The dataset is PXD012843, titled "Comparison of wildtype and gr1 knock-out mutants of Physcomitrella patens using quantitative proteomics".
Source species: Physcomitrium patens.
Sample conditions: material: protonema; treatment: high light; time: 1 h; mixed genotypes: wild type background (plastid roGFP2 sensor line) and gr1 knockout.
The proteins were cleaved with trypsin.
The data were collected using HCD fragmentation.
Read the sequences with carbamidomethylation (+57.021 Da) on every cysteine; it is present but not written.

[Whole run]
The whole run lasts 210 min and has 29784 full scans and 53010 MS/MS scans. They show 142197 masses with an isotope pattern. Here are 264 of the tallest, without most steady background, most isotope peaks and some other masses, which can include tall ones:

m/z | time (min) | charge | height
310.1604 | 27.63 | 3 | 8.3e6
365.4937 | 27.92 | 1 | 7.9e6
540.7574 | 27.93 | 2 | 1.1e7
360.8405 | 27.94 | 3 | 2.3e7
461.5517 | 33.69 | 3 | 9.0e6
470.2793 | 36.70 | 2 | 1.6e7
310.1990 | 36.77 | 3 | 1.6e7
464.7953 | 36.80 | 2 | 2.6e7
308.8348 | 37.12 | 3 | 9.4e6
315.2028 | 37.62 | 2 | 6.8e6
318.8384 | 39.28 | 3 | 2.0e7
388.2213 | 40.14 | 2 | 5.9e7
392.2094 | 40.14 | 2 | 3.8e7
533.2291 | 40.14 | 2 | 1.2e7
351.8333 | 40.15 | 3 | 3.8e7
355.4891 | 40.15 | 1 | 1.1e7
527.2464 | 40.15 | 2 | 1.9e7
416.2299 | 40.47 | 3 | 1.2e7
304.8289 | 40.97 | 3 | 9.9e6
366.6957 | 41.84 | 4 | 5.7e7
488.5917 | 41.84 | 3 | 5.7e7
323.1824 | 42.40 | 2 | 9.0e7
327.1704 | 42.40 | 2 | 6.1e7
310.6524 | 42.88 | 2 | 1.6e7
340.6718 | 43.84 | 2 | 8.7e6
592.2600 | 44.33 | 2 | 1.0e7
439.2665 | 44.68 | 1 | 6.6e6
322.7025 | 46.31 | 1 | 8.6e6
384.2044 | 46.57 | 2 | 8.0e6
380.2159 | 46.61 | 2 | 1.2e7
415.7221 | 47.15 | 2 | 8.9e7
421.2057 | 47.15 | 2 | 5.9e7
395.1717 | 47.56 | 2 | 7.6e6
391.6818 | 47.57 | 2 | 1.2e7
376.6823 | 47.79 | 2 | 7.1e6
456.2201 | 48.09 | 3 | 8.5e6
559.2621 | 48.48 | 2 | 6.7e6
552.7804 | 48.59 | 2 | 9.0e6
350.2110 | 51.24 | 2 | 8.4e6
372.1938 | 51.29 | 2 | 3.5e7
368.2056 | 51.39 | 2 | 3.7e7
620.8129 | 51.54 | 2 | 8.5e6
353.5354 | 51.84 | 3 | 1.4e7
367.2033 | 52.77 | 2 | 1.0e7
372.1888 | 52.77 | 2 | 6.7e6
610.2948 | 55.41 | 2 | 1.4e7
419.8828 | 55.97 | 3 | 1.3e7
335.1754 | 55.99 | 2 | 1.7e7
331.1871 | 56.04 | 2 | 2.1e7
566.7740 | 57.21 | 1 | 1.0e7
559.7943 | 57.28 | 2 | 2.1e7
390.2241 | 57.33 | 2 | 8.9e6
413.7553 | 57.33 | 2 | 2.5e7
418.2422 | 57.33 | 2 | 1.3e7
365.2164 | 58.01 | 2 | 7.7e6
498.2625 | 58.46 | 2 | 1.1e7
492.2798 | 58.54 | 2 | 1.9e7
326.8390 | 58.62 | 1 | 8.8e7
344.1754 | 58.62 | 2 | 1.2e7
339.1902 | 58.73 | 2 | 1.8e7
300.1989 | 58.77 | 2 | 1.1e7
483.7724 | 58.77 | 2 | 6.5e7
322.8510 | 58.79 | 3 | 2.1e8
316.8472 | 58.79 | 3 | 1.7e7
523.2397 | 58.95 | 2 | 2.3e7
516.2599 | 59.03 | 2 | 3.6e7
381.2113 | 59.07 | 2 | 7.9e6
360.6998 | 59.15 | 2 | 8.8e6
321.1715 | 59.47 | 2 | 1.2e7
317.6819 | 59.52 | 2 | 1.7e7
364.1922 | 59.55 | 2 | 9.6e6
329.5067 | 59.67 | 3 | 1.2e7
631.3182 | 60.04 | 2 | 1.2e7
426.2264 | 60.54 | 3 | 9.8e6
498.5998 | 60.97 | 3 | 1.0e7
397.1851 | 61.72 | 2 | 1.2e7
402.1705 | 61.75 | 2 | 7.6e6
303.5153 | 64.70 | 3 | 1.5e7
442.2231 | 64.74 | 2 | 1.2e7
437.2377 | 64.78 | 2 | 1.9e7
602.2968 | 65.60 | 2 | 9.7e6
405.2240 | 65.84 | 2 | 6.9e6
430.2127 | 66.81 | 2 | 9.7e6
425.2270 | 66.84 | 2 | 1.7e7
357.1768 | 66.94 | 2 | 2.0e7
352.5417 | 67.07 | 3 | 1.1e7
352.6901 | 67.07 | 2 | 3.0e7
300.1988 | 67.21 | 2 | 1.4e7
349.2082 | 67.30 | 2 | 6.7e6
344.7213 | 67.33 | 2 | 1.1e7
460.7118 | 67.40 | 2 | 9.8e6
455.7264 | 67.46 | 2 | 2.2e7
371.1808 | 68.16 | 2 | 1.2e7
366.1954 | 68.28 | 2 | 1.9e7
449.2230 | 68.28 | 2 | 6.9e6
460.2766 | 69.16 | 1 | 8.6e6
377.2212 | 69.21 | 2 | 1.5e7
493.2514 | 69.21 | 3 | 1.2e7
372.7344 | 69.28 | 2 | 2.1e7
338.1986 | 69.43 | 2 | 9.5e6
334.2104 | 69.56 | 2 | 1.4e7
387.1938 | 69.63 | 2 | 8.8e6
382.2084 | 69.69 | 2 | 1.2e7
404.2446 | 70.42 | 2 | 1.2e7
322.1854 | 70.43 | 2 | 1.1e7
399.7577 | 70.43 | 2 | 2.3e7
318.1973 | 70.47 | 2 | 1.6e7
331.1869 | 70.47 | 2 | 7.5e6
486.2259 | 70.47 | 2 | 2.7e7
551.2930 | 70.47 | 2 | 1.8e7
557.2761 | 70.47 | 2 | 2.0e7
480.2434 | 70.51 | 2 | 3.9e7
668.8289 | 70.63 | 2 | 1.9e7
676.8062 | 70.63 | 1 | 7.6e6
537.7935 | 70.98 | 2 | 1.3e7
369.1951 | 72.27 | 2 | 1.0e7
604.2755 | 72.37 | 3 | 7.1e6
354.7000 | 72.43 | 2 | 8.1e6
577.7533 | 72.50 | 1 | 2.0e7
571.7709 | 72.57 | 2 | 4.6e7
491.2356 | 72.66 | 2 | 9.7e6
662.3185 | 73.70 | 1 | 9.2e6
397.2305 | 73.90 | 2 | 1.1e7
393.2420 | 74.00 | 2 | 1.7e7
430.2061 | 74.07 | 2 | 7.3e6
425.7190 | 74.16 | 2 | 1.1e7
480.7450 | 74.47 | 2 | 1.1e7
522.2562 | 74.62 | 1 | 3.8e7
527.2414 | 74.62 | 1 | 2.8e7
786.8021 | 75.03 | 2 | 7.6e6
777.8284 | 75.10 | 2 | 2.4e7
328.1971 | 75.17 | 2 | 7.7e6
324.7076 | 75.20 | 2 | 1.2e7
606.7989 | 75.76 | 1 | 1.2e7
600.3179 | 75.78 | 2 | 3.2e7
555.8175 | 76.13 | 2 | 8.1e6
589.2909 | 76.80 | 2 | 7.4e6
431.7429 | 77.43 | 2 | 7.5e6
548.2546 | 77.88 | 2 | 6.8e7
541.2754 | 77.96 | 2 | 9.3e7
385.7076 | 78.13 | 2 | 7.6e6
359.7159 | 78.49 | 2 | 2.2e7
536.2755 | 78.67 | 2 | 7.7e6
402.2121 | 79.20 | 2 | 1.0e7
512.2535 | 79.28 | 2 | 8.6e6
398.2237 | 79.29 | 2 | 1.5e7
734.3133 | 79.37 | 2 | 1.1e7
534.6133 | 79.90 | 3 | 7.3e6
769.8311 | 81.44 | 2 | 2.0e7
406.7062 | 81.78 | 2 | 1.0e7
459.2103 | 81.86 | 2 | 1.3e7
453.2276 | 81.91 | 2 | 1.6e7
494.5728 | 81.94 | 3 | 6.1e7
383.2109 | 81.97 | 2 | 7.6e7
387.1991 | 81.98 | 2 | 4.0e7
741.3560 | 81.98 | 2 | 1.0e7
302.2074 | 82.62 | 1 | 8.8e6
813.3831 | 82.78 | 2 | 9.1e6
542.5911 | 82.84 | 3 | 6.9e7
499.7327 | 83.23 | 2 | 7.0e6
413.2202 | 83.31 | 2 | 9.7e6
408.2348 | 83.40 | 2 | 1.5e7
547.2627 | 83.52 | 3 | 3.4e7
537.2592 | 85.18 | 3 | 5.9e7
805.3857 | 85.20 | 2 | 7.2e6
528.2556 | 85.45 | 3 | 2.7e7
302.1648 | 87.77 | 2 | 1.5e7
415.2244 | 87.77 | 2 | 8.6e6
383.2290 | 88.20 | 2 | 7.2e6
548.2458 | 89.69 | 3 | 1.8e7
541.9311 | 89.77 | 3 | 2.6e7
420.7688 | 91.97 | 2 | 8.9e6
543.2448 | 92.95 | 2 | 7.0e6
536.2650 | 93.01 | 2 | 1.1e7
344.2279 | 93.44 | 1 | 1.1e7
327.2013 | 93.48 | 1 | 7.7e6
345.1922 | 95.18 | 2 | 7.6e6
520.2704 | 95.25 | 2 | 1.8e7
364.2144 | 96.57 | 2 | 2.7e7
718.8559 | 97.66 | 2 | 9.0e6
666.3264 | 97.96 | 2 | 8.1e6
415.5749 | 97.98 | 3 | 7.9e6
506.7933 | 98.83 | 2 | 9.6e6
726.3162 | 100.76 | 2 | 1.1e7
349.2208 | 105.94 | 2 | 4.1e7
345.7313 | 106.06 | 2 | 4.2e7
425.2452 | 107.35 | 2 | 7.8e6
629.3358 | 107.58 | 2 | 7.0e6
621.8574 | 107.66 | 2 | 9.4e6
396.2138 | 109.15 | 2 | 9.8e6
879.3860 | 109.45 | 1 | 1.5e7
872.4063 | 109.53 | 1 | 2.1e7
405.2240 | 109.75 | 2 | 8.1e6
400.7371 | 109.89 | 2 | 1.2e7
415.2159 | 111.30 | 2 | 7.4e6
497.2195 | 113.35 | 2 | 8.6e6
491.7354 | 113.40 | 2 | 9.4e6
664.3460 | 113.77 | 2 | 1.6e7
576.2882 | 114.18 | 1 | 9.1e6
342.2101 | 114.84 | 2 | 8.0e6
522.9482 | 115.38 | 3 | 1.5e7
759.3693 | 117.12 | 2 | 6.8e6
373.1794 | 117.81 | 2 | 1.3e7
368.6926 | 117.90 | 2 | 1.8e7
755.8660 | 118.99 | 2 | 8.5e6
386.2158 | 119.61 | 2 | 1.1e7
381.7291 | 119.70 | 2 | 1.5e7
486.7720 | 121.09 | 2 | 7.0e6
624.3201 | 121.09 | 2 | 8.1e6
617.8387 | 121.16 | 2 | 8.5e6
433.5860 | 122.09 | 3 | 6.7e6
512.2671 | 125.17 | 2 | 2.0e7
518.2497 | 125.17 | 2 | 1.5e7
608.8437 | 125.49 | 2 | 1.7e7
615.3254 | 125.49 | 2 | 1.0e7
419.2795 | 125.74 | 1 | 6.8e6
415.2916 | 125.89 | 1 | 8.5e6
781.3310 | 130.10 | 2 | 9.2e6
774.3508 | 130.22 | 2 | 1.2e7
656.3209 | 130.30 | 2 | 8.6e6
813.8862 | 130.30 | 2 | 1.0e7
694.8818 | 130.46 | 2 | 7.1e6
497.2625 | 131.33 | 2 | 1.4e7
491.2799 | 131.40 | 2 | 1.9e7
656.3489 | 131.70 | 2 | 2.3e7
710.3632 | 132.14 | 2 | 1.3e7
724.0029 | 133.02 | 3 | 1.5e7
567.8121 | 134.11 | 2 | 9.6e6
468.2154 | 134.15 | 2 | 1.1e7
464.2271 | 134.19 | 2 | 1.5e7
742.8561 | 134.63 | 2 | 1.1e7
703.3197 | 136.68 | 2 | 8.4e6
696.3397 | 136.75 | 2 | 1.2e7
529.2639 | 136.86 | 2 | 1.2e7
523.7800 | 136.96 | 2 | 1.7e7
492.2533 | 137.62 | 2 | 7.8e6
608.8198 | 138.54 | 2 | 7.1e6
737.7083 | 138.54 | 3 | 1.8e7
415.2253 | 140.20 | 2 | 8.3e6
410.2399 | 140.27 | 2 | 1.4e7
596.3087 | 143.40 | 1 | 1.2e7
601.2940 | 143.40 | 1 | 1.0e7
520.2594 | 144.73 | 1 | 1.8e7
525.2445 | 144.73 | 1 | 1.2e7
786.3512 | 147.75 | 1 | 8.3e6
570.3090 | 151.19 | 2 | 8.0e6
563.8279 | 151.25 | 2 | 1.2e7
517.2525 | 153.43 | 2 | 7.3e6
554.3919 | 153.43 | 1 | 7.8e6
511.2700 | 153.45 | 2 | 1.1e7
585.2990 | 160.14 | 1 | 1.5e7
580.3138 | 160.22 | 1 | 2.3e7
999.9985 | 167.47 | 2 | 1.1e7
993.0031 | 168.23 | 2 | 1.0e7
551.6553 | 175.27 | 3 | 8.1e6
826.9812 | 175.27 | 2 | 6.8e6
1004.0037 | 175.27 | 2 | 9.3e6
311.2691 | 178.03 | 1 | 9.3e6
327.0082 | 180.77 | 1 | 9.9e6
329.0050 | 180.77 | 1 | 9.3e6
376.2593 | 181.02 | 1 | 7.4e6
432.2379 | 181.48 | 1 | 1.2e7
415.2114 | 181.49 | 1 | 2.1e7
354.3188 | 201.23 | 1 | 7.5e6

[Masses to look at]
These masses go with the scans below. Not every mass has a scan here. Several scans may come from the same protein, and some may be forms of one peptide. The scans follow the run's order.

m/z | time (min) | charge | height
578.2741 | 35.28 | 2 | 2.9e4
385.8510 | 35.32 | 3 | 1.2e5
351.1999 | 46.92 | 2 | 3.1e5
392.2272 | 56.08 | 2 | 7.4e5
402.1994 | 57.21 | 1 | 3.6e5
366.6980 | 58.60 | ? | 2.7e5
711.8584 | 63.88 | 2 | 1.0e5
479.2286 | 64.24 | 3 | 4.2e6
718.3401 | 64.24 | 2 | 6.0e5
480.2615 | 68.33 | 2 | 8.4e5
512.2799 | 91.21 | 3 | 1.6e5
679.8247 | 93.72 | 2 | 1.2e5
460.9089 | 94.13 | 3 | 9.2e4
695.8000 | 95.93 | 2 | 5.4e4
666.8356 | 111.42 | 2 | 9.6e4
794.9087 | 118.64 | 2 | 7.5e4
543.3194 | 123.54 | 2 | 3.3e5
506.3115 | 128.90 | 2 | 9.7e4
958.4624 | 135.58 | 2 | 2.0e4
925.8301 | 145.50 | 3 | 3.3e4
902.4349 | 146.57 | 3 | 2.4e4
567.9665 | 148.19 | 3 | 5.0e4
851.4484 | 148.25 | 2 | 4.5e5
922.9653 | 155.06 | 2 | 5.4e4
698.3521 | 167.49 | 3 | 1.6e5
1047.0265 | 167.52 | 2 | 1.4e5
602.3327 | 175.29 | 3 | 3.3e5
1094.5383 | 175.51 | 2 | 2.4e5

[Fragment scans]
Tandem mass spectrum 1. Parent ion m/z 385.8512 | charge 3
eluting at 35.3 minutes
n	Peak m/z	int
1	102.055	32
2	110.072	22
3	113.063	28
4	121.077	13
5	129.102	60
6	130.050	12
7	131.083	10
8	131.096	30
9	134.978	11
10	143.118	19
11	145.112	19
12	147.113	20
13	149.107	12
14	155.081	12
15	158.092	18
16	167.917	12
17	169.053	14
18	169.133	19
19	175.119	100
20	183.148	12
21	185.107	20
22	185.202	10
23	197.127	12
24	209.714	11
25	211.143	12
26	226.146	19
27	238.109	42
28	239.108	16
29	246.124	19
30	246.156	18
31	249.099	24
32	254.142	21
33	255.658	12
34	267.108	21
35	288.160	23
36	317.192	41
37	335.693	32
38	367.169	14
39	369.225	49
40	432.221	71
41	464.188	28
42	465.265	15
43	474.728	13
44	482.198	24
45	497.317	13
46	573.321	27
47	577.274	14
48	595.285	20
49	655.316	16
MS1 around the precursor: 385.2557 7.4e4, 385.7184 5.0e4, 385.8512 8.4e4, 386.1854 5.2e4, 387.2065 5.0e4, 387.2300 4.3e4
Sequence: EHTNLEDAAR (confidence 99%)
Source protein: CBS domain-containing protein (LOC112283375, A0A7I4BY20)
Assignments:
- 102.055: a1
- 110.072: imm. H
- 158.092: y1-NH3
- 175.119: y1
- 246.156: y2
- 249.099: b2-H2O
- 267.108: b2
- 317.192: y3
- 432.221: y4
- 464.188: b4-H2O
- 482.198: b4
- 577.274: b5-H2O
- 595.285: b5

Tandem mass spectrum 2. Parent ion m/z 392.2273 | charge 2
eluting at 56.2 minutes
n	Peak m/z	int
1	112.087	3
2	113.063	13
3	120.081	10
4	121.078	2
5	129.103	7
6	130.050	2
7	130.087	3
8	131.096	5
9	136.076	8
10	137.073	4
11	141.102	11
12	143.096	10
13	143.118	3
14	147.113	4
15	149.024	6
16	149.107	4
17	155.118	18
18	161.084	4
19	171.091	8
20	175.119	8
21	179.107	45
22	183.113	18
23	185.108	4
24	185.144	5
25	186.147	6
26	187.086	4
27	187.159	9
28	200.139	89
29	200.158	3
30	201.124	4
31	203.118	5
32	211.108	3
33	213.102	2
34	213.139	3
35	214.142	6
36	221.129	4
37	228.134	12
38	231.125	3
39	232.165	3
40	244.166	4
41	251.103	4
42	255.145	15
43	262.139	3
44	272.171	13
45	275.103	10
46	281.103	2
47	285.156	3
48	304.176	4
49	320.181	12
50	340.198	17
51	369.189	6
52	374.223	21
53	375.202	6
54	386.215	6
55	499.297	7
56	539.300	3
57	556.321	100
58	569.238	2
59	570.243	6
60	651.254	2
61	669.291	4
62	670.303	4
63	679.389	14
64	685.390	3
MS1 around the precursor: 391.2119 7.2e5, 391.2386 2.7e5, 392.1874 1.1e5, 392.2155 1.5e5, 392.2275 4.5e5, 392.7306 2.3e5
Sequence: NIGINPR (confidence 98%)
Source protein: Peroxidase (LOC112272846, A9U297)
Assignments:
- 112.087: imm. R-NH3
- 175.119: y1
- 200.139: a2
- 211.108: b2-NH3
- 228.134: b2
- 255.145: y2-NH3
- 272.171: y2
- 285.156: b3
- 369.189: y3-NH3
- 386.215: y3
- 499.297: y4
- 556.321: y5

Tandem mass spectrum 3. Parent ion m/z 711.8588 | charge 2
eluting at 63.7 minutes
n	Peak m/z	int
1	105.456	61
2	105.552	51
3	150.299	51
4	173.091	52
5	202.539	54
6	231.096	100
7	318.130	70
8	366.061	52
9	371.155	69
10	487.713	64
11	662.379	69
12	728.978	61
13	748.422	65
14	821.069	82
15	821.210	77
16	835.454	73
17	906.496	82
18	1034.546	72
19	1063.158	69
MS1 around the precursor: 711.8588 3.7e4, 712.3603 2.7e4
Sequence: TESAQASSSGGLLSK (confidence 90%)
Source protein: Alpha-MPP (LOC112280315, A9SG19)
Assignments:
- 231.096: b2
- 318.130: b3
- 371.155: b4-H2O
- 748.422: y8
- 835.454: y9
- 906.496: y10
- 1034.546: y11

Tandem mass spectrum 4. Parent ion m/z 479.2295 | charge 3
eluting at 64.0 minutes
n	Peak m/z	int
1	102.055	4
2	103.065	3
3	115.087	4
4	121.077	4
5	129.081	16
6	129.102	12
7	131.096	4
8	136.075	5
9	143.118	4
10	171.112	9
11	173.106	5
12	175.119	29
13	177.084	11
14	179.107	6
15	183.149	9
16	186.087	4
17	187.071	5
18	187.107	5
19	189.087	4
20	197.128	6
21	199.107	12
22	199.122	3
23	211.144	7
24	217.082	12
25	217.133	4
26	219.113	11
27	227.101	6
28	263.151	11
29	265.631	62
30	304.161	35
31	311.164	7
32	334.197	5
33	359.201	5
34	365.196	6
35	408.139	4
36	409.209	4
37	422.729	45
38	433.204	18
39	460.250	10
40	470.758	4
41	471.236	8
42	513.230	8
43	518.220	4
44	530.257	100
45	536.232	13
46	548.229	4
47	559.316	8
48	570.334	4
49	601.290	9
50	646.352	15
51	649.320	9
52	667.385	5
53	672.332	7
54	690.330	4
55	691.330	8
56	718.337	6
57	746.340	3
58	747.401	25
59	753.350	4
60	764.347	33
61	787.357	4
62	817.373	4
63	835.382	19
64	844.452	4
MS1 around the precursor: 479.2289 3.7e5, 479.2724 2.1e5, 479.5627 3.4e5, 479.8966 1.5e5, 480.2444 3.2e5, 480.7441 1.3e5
Sequence: KYDEIDAAPEER (confidence 99%)
Source protein: Elongation factor Tu (LOC112286856, A0A2K1LBF5)
Assignments:
- 102.055: imm. E
- 136.075: imm. Y
- 175.119: y1
- 187.071: DA internal
- 199.107: PE-CO internal
- 227.101: PE internal
- 265.631: y4(2+)
- 304.161: y2
- 408.139: YDE internal
- 433.204: y3
- 513.230: y4-NH3
- 518.220: b4-H2O
- 530.257: y4
- 536.232: b4
- 601.290: y5
- 649.320: b5
- 672.332: y6
- 718.337: precursor(2+)
- 746.340: b6-H2O
- 764.347: b6
- 787.357: y7
- 817.373: b7-H2O
- 835.382: b7

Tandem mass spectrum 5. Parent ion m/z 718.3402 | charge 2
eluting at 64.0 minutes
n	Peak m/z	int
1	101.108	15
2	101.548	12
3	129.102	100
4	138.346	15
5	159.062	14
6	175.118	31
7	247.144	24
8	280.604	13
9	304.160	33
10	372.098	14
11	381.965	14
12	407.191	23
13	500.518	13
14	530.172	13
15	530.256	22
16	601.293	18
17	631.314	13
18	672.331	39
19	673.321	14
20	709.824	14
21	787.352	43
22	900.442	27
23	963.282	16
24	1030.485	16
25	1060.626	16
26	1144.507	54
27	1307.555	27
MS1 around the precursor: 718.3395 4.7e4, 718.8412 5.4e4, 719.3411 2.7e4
Same neutral mass as scan 4, at another charge and at about the same time. The peaks in common include that scan's y1, y2, y4, y5, y6 and y7.
Sequence: KYDEIDAAPEER (confidence 99%)
Source protein: Elongation factor Tu (LOC112286856, A0A2K1LBF5)
Assignments:
- 101.108: a1
- 175.118: y1
- 304.160: y2
- 407.191: b3
- 530.256: y4
- 601.293: y5
- 631.314: b5-H2O
- 672.331: y6
- 709.824: precursor-NH3(2+)
- 787.352: y7
- 900.442: y8
- 1144.507: y10
- 1307.555: y11

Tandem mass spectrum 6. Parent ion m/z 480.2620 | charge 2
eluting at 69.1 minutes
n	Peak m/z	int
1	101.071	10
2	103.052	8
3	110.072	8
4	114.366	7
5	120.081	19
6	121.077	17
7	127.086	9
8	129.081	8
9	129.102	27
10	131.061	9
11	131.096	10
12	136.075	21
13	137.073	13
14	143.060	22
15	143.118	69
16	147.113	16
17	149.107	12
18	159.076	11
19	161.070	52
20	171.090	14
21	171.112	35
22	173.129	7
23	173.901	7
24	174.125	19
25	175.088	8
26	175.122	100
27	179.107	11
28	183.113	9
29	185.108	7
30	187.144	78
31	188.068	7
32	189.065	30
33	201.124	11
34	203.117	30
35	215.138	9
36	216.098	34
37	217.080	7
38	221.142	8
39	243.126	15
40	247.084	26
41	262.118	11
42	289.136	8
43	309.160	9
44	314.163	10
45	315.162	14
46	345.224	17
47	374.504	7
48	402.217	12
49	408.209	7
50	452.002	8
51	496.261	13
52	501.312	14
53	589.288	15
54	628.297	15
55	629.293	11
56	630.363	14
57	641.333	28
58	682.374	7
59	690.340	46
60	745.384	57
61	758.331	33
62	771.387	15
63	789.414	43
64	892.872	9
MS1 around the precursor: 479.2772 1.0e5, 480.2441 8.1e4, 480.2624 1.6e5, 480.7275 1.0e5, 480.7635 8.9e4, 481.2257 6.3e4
Sequence: AVVTEDIGR (confidence 75%); else something else (confidence 25%)
Source protein: Alpha-MPP (LOC112280315, A9SG19), if the peptide is right
Assignments:
- 143.118: a2
- 171.112: b2
- 175.122: y1
- 345.224: y3
- 589.288: y5
- 690.340: y6
- 771.387: y7-H2O
- 789.414: y7

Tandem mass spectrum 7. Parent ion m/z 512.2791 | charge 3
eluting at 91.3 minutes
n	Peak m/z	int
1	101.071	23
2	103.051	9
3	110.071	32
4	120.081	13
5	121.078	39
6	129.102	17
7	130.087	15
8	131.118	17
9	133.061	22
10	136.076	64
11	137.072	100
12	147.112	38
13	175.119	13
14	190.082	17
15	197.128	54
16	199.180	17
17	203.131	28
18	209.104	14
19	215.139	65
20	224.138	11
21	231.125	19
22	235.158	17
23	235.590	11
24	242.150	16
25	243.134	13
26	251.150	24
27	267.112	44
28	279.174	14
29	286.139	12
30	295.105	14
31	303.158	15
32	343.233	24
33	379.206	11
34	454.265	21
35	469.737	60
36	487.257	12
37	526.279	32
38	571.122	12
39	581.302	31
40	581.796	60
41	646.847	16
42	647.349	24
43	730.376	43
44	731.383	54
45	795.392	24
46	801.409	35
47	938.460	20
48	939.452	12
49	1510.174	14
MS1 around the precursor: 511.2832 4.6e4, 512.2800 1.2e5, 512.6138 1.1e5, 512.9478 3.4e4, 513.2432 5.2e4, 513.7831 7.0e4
Sequence: ELIQLHASGDQPVK (confidence 99%)
Source protein: FAD-binding PCMH-type domain-containing protein (LOC112283902, A0A2K1KH35)
Assignments:
- 101.071: imm. Q
- 110.071: imm. H
- 129.102: y1-H2O
- 130.087: y1-NH3
- 147.112: y1
- 215.139: a2
- 243.134: b2
- 343.233: y3
- 379.206: QLH internal
- 454.265: y4-NH3
- 469.737: y9(2+)
- 526.279: y10(2+)
- 581.302: y11-H2O(2+)
- 581.796: y11-NH3(2+)
- 646.847: y12(2+)
- 647.349: y12(2+) iso1
- 730.376: y7
- 801.409: y8
- 938.460: y9

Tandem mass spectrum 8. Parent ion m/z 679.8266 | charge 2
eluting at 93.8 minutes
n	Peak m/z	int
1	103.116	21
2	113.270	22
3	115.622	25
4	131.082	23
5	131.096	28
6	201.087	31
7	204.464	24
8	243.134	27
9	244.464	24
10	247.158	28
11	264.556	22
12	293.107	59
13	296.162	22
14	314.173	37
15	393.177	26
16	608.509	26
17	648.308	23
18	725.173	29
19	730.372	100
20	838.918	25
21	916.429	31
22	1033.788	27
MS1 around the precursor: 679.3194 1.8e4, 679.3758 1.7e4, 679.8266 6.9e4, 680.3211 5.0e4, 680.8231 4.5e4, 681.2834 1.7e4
Sequence: EALEADPSLEER (confidence 90%)
Source protein: RNA helicase (LOC112286819, A9RTW1)
Assignments:
- 201.087: b2
- 296.162: b3-H2O
- 314.173: b3
- 730.372: y6
- 916.429: y8

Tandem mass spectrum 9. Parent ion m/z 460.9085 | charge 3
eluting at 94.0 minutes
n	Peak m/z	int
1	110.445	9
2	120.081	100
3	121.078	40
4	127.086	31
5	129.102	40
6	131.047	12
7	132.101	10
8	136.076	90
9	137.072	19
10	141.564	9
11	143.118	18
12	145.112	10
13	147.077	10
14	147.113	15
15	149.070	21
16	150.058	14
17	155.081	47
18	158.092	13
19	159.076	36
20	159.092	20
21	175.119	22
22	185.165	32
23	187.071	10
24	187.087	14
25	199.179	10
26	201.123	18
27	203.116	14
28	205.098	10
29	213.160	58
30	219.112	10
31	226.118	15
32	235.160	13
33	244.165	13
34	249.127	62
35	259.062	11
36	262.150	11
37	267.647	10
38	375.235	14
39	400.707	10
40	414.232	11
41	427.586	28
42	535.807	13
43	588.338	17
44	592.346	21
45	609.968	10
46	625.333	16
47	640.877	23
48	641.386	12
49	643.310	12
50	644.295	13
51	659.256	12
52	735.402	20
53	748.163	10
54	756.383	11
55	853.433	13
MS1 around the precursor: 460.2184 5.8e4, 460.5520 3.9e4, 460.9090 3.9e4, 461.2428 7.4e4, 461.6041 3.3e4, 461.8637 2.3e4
Sequence: NADKVDIYSLSR (confidence 98%)
Source protein: Dihydrolipoamide acetyltransferase component of pyruvate dehydrogenase complex (LOC112279806, A0A2K1KW62)
Assignments:
- 136.076: imm. Y
- 158.092: a2
- 175.119: y1
- 262.150: y2
- 375.235: y3
- 625.333: y5
- 643.310: b6
- 756.383: b7
- 853.433: y7

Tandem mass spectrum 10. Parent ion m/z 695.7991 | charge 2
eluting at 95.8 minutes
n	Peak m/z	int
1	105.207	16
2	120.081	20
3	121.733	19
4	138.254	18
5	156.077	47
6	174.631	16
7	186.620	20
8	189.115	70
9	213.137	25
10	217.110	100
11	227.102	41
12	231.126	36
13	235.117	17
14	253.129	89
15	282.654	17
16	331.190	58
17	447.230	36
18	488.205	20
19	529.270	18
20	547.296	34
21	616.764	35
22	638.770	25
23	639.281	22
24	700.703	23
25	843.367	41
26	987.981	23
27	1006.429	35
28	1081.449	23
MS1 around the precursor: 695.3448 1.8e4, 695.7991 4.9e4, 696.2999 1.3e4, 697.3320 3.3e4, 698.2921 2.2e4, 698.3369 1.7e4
Sequence: TGPEYSELCTPH (confidence 90%)
Source protein: FAD-binding PCMH-type domain-containing protein (LOC112283902, A0A2K1KH35)
Assignments:
- 156.077: y1
- 235.117: y2-H2O
- 253.129: y2
- 616.764: y10(2+)
- 843.367: y7
- 1006.429: y8

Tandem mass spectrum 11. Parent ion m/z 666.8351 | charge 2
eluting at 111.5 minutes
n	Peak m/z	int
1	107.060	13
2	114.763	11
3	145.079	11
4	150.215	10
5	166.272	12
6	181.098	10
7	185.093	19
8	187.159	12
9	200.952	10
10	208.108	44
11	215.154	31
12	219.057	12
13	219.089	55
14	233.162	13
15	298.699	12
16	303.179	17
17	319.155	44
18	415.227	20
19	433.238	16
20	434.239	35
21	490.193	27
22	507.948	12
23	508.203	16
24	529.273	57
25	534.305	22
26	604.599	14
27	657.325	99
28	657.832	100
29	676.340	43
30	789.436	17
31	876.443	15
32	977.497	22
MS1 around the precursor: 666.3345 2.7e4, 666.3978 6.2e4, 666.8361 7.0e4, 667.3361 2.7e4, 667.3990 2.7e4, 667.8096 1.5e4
Sequence: QPETSLFPEAGR with an M+1 precursor (confidence 99%)
Source protein: CBS domain-containing protein (LOC112283375, A0A7I4BY20)
Assignments:
- 208.108: b2-H2O
- 303.179: y3
- 529.273: y5
- 657.325: precursor-H2O(2+)
- 657.832: precursor-NH3(2+)
- 676.340: y6
- 789.436: y7
- 876.443: y8
- 977.497: y9

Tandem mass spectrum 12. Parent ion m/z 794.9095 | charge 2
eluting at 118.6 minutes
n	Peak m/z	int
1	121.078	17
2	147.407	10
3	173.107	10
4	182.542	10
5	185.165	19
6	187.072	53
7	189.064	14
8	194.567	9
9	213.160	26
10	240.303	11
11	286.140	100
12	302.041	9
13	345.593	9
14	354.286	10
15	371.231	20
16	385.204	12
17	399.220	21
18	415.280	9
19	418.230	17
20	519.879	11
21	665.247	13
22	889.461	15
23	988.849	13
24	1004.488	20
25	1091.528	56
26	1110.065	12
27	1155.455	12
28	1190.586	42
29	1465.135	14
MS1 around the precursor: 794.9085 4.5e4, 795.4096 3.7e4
Sequence: GEVIVSDLQTEN(+0.98)GVK (confidence 90%)
Source protein: FAD-binding PCMH-type domain-containing protein (LOC112283902, A0A2K1KH35)
Assignments:
- 185.165: VI-CO internal
- 187.072: b2
- 213.160: VI internal
- 286.140: b3
- 371.231: a4
- 399.220: b4
- 418.230: y4
- 889.461: y8
- 1004.488: y9
- 1091.528: y10
- 1190.586: y11

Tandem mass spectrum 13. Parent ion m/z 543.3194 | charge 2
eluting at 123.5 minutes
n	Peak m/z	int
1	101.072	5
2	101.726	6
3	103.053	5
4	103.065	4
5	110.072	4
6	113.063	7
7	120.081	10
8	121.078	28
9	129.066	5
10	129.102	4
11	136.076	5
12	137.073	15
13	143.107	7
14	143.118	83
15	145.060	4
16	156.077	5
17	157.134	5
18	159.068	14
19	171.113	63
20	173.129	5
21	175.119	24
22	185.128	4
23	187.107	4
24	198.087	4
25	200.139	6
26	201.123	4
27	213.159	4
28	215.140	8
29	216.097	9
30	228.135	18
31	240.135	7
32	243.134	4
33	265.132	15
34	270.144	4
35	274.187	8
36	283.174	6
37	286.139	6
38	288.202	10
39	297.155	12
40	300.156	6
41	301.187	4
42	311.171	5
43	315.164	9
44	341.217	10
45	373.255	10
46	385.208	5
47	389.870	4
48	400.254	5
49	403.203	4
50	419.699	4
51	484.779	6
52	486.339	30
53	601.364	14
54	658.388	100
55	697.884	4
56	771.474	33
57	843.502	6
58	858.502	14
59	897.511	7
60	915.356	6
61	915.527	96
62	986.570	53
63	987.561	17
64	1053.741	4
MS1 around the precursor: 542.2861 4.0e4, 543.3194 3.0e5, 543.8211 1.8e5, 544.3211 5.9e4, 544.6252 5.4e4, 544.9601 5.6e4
Sequence: VAGSLGDLVVR (confidence 99%)
Source protein: FAD-binding PCMH-type domain-containing protein (LOC112283902, A0A2K1KH35)
Assignments:
- 101.072: AG-CO internal
- 129.066: AG internal
- 143.118: a2
- 145.060: GS internal
- 171.113: b2
- 173.129: SL-CO internal
- 175.119: y1
- 198.087: AGS-H2O internal
- 200.139: a3
- 201.123: SL internal
- 213.159: LV internal
- 216.097: AGS internal
- 228.135: b3
- 274.187: y2
- 286.139: LGD internal
- 297.155: b4-H2O
- 301.187: y5(2+)
- 315.164: b4
- 373.255: y3
- 385.208: GDLV internal
- 484.779: y10-H2O(2+)
- 486.339: y4
- 601.364: y5
- 658.388: y6
- 771.474: y7
- 858.502: y8
- 897.511: y9-H2O
- 915.527: y9
- 986.570: y10

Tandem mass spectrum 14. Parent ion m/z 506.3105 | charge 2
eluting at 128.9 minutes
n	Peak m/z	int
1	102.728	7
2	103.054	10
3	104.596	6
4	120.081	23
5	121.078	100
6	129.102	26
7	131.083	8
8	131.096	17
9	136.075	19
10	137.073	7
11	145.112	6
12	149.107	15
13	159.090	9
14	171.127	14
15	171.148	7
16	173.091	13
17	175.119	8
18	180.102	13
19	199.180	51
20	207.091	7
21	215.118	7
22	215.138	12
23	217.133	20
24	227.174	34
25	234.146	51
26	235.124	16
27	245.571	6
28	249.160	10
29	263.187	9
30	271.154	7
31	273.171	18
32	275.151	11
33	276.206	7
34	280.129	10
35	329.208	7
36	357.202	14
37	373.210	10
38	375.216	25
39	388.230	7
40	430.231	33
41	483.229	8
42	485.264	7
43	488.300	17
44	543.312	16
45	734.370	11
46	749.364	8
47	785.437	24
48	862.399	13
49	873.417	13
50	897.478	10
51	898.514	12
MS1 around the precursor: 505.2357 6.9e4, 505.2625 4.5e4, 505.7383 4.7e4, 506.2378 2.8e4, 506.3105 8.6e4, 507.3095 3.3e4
Sequence: LLELIGPEK (confidence 80%); else something else (confidence 20%)
Source protein: Peptidase M50 domain-containing protein (LOC112274383, A0A2K1IQF2), if the peptide is right
Assignments:
- 129.102: y1-H2O
- 199.180: a2
- 227.174: b2
- 373.210: y3
- 430.231: y4
- 543.312: y5
- 785.437: y7
- 898.514: y8

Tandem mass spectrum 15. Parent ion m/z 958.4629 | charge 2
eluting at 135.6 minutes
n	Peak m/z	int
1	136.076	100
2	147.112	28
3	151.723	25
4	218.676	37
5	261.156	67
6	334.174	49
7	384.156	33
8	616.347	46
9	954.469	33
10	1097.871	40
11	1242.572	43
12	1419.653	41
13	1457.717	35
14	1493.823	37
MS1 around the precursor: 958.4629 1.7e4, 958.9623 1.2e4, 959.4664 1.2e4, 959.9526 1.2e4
Sequence: IGYYIEM(+15.99)EDAVANAVNK (confidence 85%); else something else (confidence 15%)
Source protein: FAD-binding PCMH-type domain-containing protein (LOC112283902, A0A2K1KH35)
Assignments:
- 136.076: imm. Y
- 147.112: y1
- 261.156: y2
- 334.174: b3
- 384.156: GYY internal
- 616.347: y6
- 1419.653: y13

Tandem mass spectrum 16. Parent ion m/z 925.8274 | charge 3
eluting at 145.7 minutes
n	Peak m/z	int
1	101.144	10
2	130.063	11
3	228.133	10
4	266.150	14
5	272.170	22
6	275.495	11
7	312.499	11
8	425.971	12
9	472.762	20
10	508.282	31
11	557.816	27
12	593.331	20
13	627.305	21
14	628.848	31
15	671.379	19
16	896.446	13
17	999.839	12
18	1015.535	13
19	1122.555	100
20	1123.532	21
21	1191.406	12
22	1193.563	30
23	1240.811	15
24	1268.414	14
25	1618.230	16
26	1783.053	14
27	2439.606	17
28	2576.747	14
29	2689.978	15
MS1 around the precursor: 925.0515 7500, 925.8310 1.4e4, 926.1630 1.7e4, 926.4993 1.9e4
Sequence: AVAPPAPTAAPAVAAVQVAPEPTAPEEPR (confidence 60%); else something else (confidence 40%)
Source protein: Dihydrolipoamide acetyltransferase component of pyruvate dehydrogenase complex (LOC112279806, A0A2K1KW62), if the peptide is right
Assignments:
- 266.150: APP internal
- 272.170: y2
- 627.305: y5
- 896.446: y8
- 1015.535: b12
- 1122.555: y10
- 1193.563: y11

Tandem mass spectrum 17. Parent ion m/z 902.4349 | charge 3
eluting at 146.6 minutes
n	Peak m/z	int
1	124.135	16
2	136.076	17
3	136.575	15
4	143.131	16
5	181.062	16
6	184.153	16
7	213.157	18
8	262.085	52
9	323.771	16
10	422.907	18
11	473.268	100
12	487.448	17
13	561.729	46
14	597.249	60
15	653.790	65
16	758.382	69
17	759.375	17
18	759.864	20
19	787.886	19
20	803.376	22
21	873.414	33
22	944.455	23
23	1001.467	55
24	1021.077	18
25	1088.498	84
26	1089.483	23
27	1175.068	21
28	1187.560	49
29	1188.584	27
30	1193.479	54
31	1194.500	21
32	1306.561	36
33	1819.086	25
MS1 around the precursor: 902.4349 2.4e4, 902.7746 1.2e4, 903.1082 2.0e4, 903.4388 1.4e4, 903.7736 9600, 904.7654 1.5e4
Sequence: NM(+15.99)ITGAAQM(+15.99)DGAILVVSGADGPMPQTK (confidence 90%)
Source protein: Elongation factor Tu (LOC112286856, A0A2K1LBF5)
Assignments:
- 213.157: LV internal
- 262.085: b2
- 473.268: y4
- 758.382: y7
- 803.376: b8
- 873.414: y8
- 944.455: y9
- 1001.467: y10
- 1088.498: y11
- 1187.560: y12
- 1193.479: b12
- 1306.561: b13

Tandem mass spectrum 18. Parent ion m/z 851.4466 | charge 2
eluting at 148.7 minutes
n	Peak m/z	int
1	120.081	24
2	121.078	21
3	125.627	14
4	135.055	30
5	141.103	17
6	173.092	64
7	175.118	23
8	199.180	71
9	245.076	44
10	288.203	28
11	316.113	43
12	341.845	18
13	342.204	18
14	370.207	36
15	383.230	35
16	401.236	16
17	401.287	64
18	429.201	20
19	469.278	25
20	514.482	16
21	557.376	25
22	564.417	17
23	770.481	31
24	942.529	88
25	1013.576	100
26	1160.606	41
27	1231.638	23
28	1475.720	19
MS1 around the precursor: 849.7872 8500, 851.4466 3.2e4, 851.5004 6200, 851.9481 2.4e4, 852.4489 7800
Sequence: LLDEAM(+15.99)AGDNVGVLLR (confidence 99%)
Source protein: Elongation factor Tu (LOC112286856, A0A2K1LBF5)
Assignments:
- 175.118: y1
- 199.180: a2
- 245.076: DE internal
- 288.203: y2
- 316.113: DEA internal
- 342.204: b3
- 370.207: NVGV internal
- 401.287: y3
- 557.376: y5
- 770.481: y7
- 942.529: y9
- 1013.576: y10
- 1160.606: y11
- 1231.638: y12
- 1475.720: y14

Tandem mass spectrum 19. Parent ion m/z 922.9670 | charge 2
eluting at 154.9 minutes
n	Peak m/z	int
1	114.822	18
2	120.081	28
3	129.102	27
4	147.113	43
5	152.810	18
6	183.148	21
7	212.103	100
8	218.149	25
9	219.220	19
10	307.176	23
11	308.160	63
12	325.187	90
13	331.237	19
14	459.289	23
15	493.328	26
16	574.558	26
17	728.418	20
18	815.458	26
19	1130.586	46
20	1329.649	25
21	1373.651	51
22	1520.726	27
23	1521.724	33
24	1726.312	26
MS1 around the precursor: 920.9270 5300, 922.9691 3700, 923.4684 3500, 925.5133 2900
Sequence: NPLFNEWEVQEQLAK (confidence 99%)
Source protein: Alpha-MPP (LOC112280315, A9SG19)
Assignments:
- 120.081: imm. F
- 129.102: y1-H2O
- 147.113: y1
- 212.103: b2
- 218.149: y2
- 307.176: b3-H2O
- 308.160: b3-NH3
- 325.187: b3
- 331.237: y3
- 459.289: y4
- 815.458: y7
- 1130.586: y9
- 1373.651: y11
- 1520.726: y12
- 1521.724: y12 iso1

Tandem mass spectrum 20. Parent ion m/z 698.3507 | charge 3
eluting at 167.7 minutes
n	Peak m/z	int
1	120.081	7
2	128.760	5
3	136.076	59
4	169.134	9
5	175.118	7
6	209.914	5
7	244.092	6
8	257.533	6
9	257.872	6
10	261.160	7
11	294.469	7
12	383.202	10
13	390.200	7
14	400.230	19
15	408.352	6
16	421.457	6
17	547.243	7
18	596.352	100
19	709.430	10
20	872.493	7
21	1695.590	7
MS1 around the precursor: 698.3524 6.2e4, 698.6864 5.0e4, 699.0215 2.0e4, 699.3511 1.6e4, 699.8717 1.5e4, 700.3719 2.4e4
Sequence: IFELM(+15.99)DNVDQYIPVPQR (confidence 90%)
Source protein: Elongation factor Tu (LOC112286856, A0A2K1LBF5)
Assignments:
- 120.081: imm. F
- 136.076: imm. Y
- 175.118: y1
- 244.092: DQ internal
- 261.160: b2
- 383.202: y3-NH3
- 390.200: b3
- 400.230: y3
- 596.352: y5
- 709.430: y6
- 872.493: y7

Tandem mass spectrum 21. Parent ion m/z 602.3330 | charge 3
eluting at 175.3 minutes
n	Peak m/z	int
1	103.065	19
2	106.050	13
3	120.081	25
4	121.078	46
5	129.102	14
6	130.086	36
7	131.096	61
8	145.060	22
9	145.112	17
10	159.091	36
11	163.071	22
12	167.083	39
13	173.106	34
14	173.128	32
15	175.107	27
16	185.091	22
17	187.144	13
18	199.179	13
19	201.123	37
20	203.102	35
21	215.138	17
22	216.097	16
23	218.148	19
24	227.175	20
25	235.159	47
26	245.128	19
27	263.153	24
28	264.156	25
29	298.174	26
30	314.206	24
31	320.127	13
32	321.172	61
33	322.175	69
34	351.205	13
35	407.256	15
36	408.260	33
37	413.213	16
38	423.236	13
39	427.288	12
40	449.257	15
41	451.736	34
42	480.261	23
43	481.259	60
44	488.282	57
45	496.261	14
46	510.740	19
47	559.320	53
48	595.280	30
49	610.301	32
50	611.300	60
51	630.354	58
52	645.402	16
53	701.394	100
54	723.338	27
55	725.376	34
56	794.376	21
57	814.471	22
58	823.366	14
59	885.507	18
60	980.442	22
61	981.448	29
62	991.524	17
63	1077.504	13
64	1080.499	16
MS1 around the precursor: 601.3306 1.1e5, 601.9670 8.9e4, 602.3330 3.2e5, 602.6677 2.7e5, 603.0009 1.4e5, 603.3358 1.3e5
Sequence: TTLTAALTM(+15.99)ALAAAGGGVAK (confidence 90%)
Source protein: Elongation factor Tu (LOC112286856, A0A2K1LBF5)
Assignments:
- 129.102: y1-H2O
- 130.086: y1-NH3
- 175.107: a2
- 185.091: b2-H2O
- 201.123: y2-NH3
- 203.102: b2
- 218.148: y2
- 298.174: b3-H2O
- 320.127: TM(+15.99)A internal
- 351.205: y9(2+)
- 488.282: y6
- 559.320: y7
- 630.354: y8
- 701.394: y9
- 814.471: y10
- 885.507: y11
- 991.524: b10

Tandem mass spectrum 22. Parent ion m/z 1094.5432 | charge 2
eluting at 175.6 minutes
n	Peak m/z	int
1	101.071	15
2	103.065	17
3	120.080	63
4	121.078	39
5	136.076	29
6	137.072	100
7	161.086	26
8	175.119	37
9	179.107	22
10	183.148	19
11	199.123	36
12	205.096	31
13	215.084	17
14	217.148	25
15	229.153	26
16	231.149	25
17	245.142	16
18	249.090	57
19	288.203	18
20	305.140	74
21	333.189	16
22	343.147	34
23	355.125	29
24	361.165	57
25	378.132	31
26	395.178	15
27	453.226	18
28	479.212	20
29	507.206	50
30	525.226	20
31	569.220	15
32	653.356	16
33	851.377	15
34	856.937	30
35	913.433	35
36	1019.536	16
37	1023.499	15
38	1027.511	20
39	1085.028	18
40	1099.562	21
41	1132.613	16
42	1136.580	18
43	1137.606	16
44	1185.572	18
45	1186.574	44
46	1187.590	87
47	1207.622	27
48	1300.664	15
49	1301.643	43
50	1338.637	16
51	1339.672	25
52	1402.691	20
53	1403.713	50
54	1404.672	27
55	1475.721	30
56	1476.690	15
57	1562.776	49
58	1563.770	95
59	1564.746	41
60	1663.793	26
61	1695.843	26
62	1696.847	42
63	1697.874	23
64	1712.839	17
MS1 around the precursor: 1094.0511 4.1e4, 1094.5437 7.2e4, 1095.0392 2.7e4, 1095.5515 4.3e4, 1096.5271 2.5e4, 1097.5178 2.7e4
Sequence: M(+15.99)TELPFLMAIEDVFSITGR with an M+2 precursor (confidence 30%); else MTELPFLM(+15.99)AIEDVFSITGR with an M+2 precursor (confidence 5%); else something else (confidence 65%)
Positional isomers that this scan does not fully resolve.
Source protein: Elongation factor Tu (LOC112286856, A0A2K1LBF5), if the peptide is right
Assignments (best match):
- 120.080: imm. F
- 175.119: y1
- 249.090: b2
- 333.189: y3
- 378.132: b3
- 1023.499: y9
- 1085.028: precursor-NH3(2+)
- 1136.580: y10
- 1207.622: y11

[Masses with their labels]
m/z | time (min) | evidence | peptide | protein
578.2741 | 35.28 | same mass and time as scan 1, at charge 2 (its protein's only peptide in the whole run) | EHTNLEDAAR | CBS domain-containing protein (A0A7I4BY20) (rests on one peptide)
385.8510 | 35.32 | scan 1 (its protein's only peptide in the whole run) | EHTNLEDAAR | CBS domain-containing protein (A0A7I4BY20) (rests on one peptide)
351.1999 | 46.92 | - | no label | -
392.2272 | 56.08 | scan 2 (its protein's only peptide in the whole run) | NIGINPR | Peroxidase (A9U297) (rests on one peptide)
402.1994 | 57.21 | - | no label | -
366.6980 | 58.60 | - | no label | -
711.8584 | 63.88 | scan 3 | TESAQASSSGGLLSK | Alpha-MPP (A9SG19)
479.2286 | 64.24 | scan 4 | KYDEIDAAPEER | Elongation factor Tu (A0A2K1LBF5)
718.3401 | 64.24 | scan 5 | KYDEIDAAPEER | Elongation factor Tu (A0A2K1LBF5)
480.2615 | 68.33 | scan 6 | AVVTEDIGR (uncertain) | Alpha-MPP (A9SG19), if the peptide is right
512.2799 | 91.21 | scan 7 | ELIQLHASGDQPVK | FAD-binding PCMH-type domain-containing protein (A0A2K1KH35)
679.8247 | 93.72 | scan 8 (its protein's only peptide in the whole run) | EALEADPSLEER | RNA helicase (A9RTW1) (rests on one peptide)
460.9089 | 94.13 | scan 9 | NADKVDIYSLSR | Dihydrolipoamide acetyltransferase component of pyruvate dehydrogenase complex (A0A2K1KW62)
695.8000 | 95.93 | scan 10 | TGPEYSELCTPH | FAD-binding PCMH-type domain-containing protein (A0A2K1KH35)
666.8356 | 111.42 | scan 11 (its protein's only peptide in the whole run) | QPETSLFPEAGR with an M+1 precursor | CBS domain-containing protein (A0A7I4BY20) (rests on one peptide)
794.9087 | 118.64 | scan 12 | GEVIVSDLQTEN(+0.98)GVK | FAD-binding PCMH-type domain-containing protein (A0A2K1KH35)
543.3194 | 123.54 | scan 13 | VAGSLGDLVVR | FAD-binding PCMH-type domain-containing protein (A0A2K1KH35)
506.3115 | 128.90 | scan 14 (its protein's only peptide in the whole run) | LLELIGPEK (uncertain) | Peptidase M50 domain-containing protein (A0A2K1IQF2), if the peptide is right (rests on one peptide)
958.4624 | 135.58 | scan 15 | IGYYIEM(+15.99)EDAVANAVNK | FAD-binding PCMH-type domain-containing protein (A0A2K1KH35)
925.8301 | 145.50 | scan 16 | AVAPPAPTAAPAVAAVQVAPEPTAPEEPR (uncertain) | Dihydrolipoamide acetyltransferase component of pyruvate dehydrogenase complex (A0A2K1KW62), if the peptide is right
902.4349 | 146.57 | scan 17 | NM(+15.99)ITGAAQM(+15.99)DGAILVVSGADGPMPQTK | Elongation factor Tu (A0A2K1LBF5)
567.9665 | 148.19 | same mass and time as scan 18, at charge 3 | LLDEAM(+15.99)AGDNVGVLLR | Elongation factor Tu (A0A2K1LBF5)
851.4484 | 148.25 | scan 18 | LLDEAM(+15.99)AGDNVGVLLR | Elongation factor Tu (A0A2K1LBF5)
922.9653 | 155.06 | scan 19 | NPLFNEWEVQEQLAK | Alpha-MPP (A9SG19)
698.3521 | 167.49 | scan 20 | IFELM(+15.99)DNVDQYIPVPQR | Elongation factor Tu (A0A2K1LBF5)
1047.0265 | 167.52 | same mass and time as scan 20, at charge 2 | IFELM(+15.99)DNVDQYIPVPQR | Elongation factor Tu (A0A2K1LBF5)
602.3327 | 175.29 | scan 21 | TTLTAALTM(+15.99)ALAAAGGGVAK | Elongation factor Tu (A0A2K1LBF5)
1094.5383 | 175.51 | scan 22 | M(+15.99)TELPFLMAIEDVFSITGR with an M+2 precursor (only a guess) | Elongation factor Tu (A0A2K1LBF5), if the peptide is right

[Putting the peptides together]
- Scans 1 and 11: 2 peptides of CBS domain-containing protein (LOC112283375, A0A7I4BY20). These scans cover residues 150-161 and 194-203 of its 267 residues.
- Scans 3 and 19: 2 peptides of Alpha-MPP (LOC112280315, A9SG19). These scans cover residues 36-50 and 190-204 of its 513 residues. Scan 6 may belong here too.
- Scans 4, 5, 17, 18, 20 and 21: 5 peptides of Elongation factor Tu (LOC112286856, A0A2K1LBF5). These scans cover residues 90-121, 155-181, 265-281 and 341-356 of its 475 residues. Scan 22 may belong here too.
- Scans 7, 10, 12, 13 and 15: 5 peptides of FAD-binding PCMH-type domain-containing protein (LOC112283902, A0A2K1KH35). These scans cover residues 80-93, 208-218, 226-240, 334-350 and 591-602 of its 643 residues.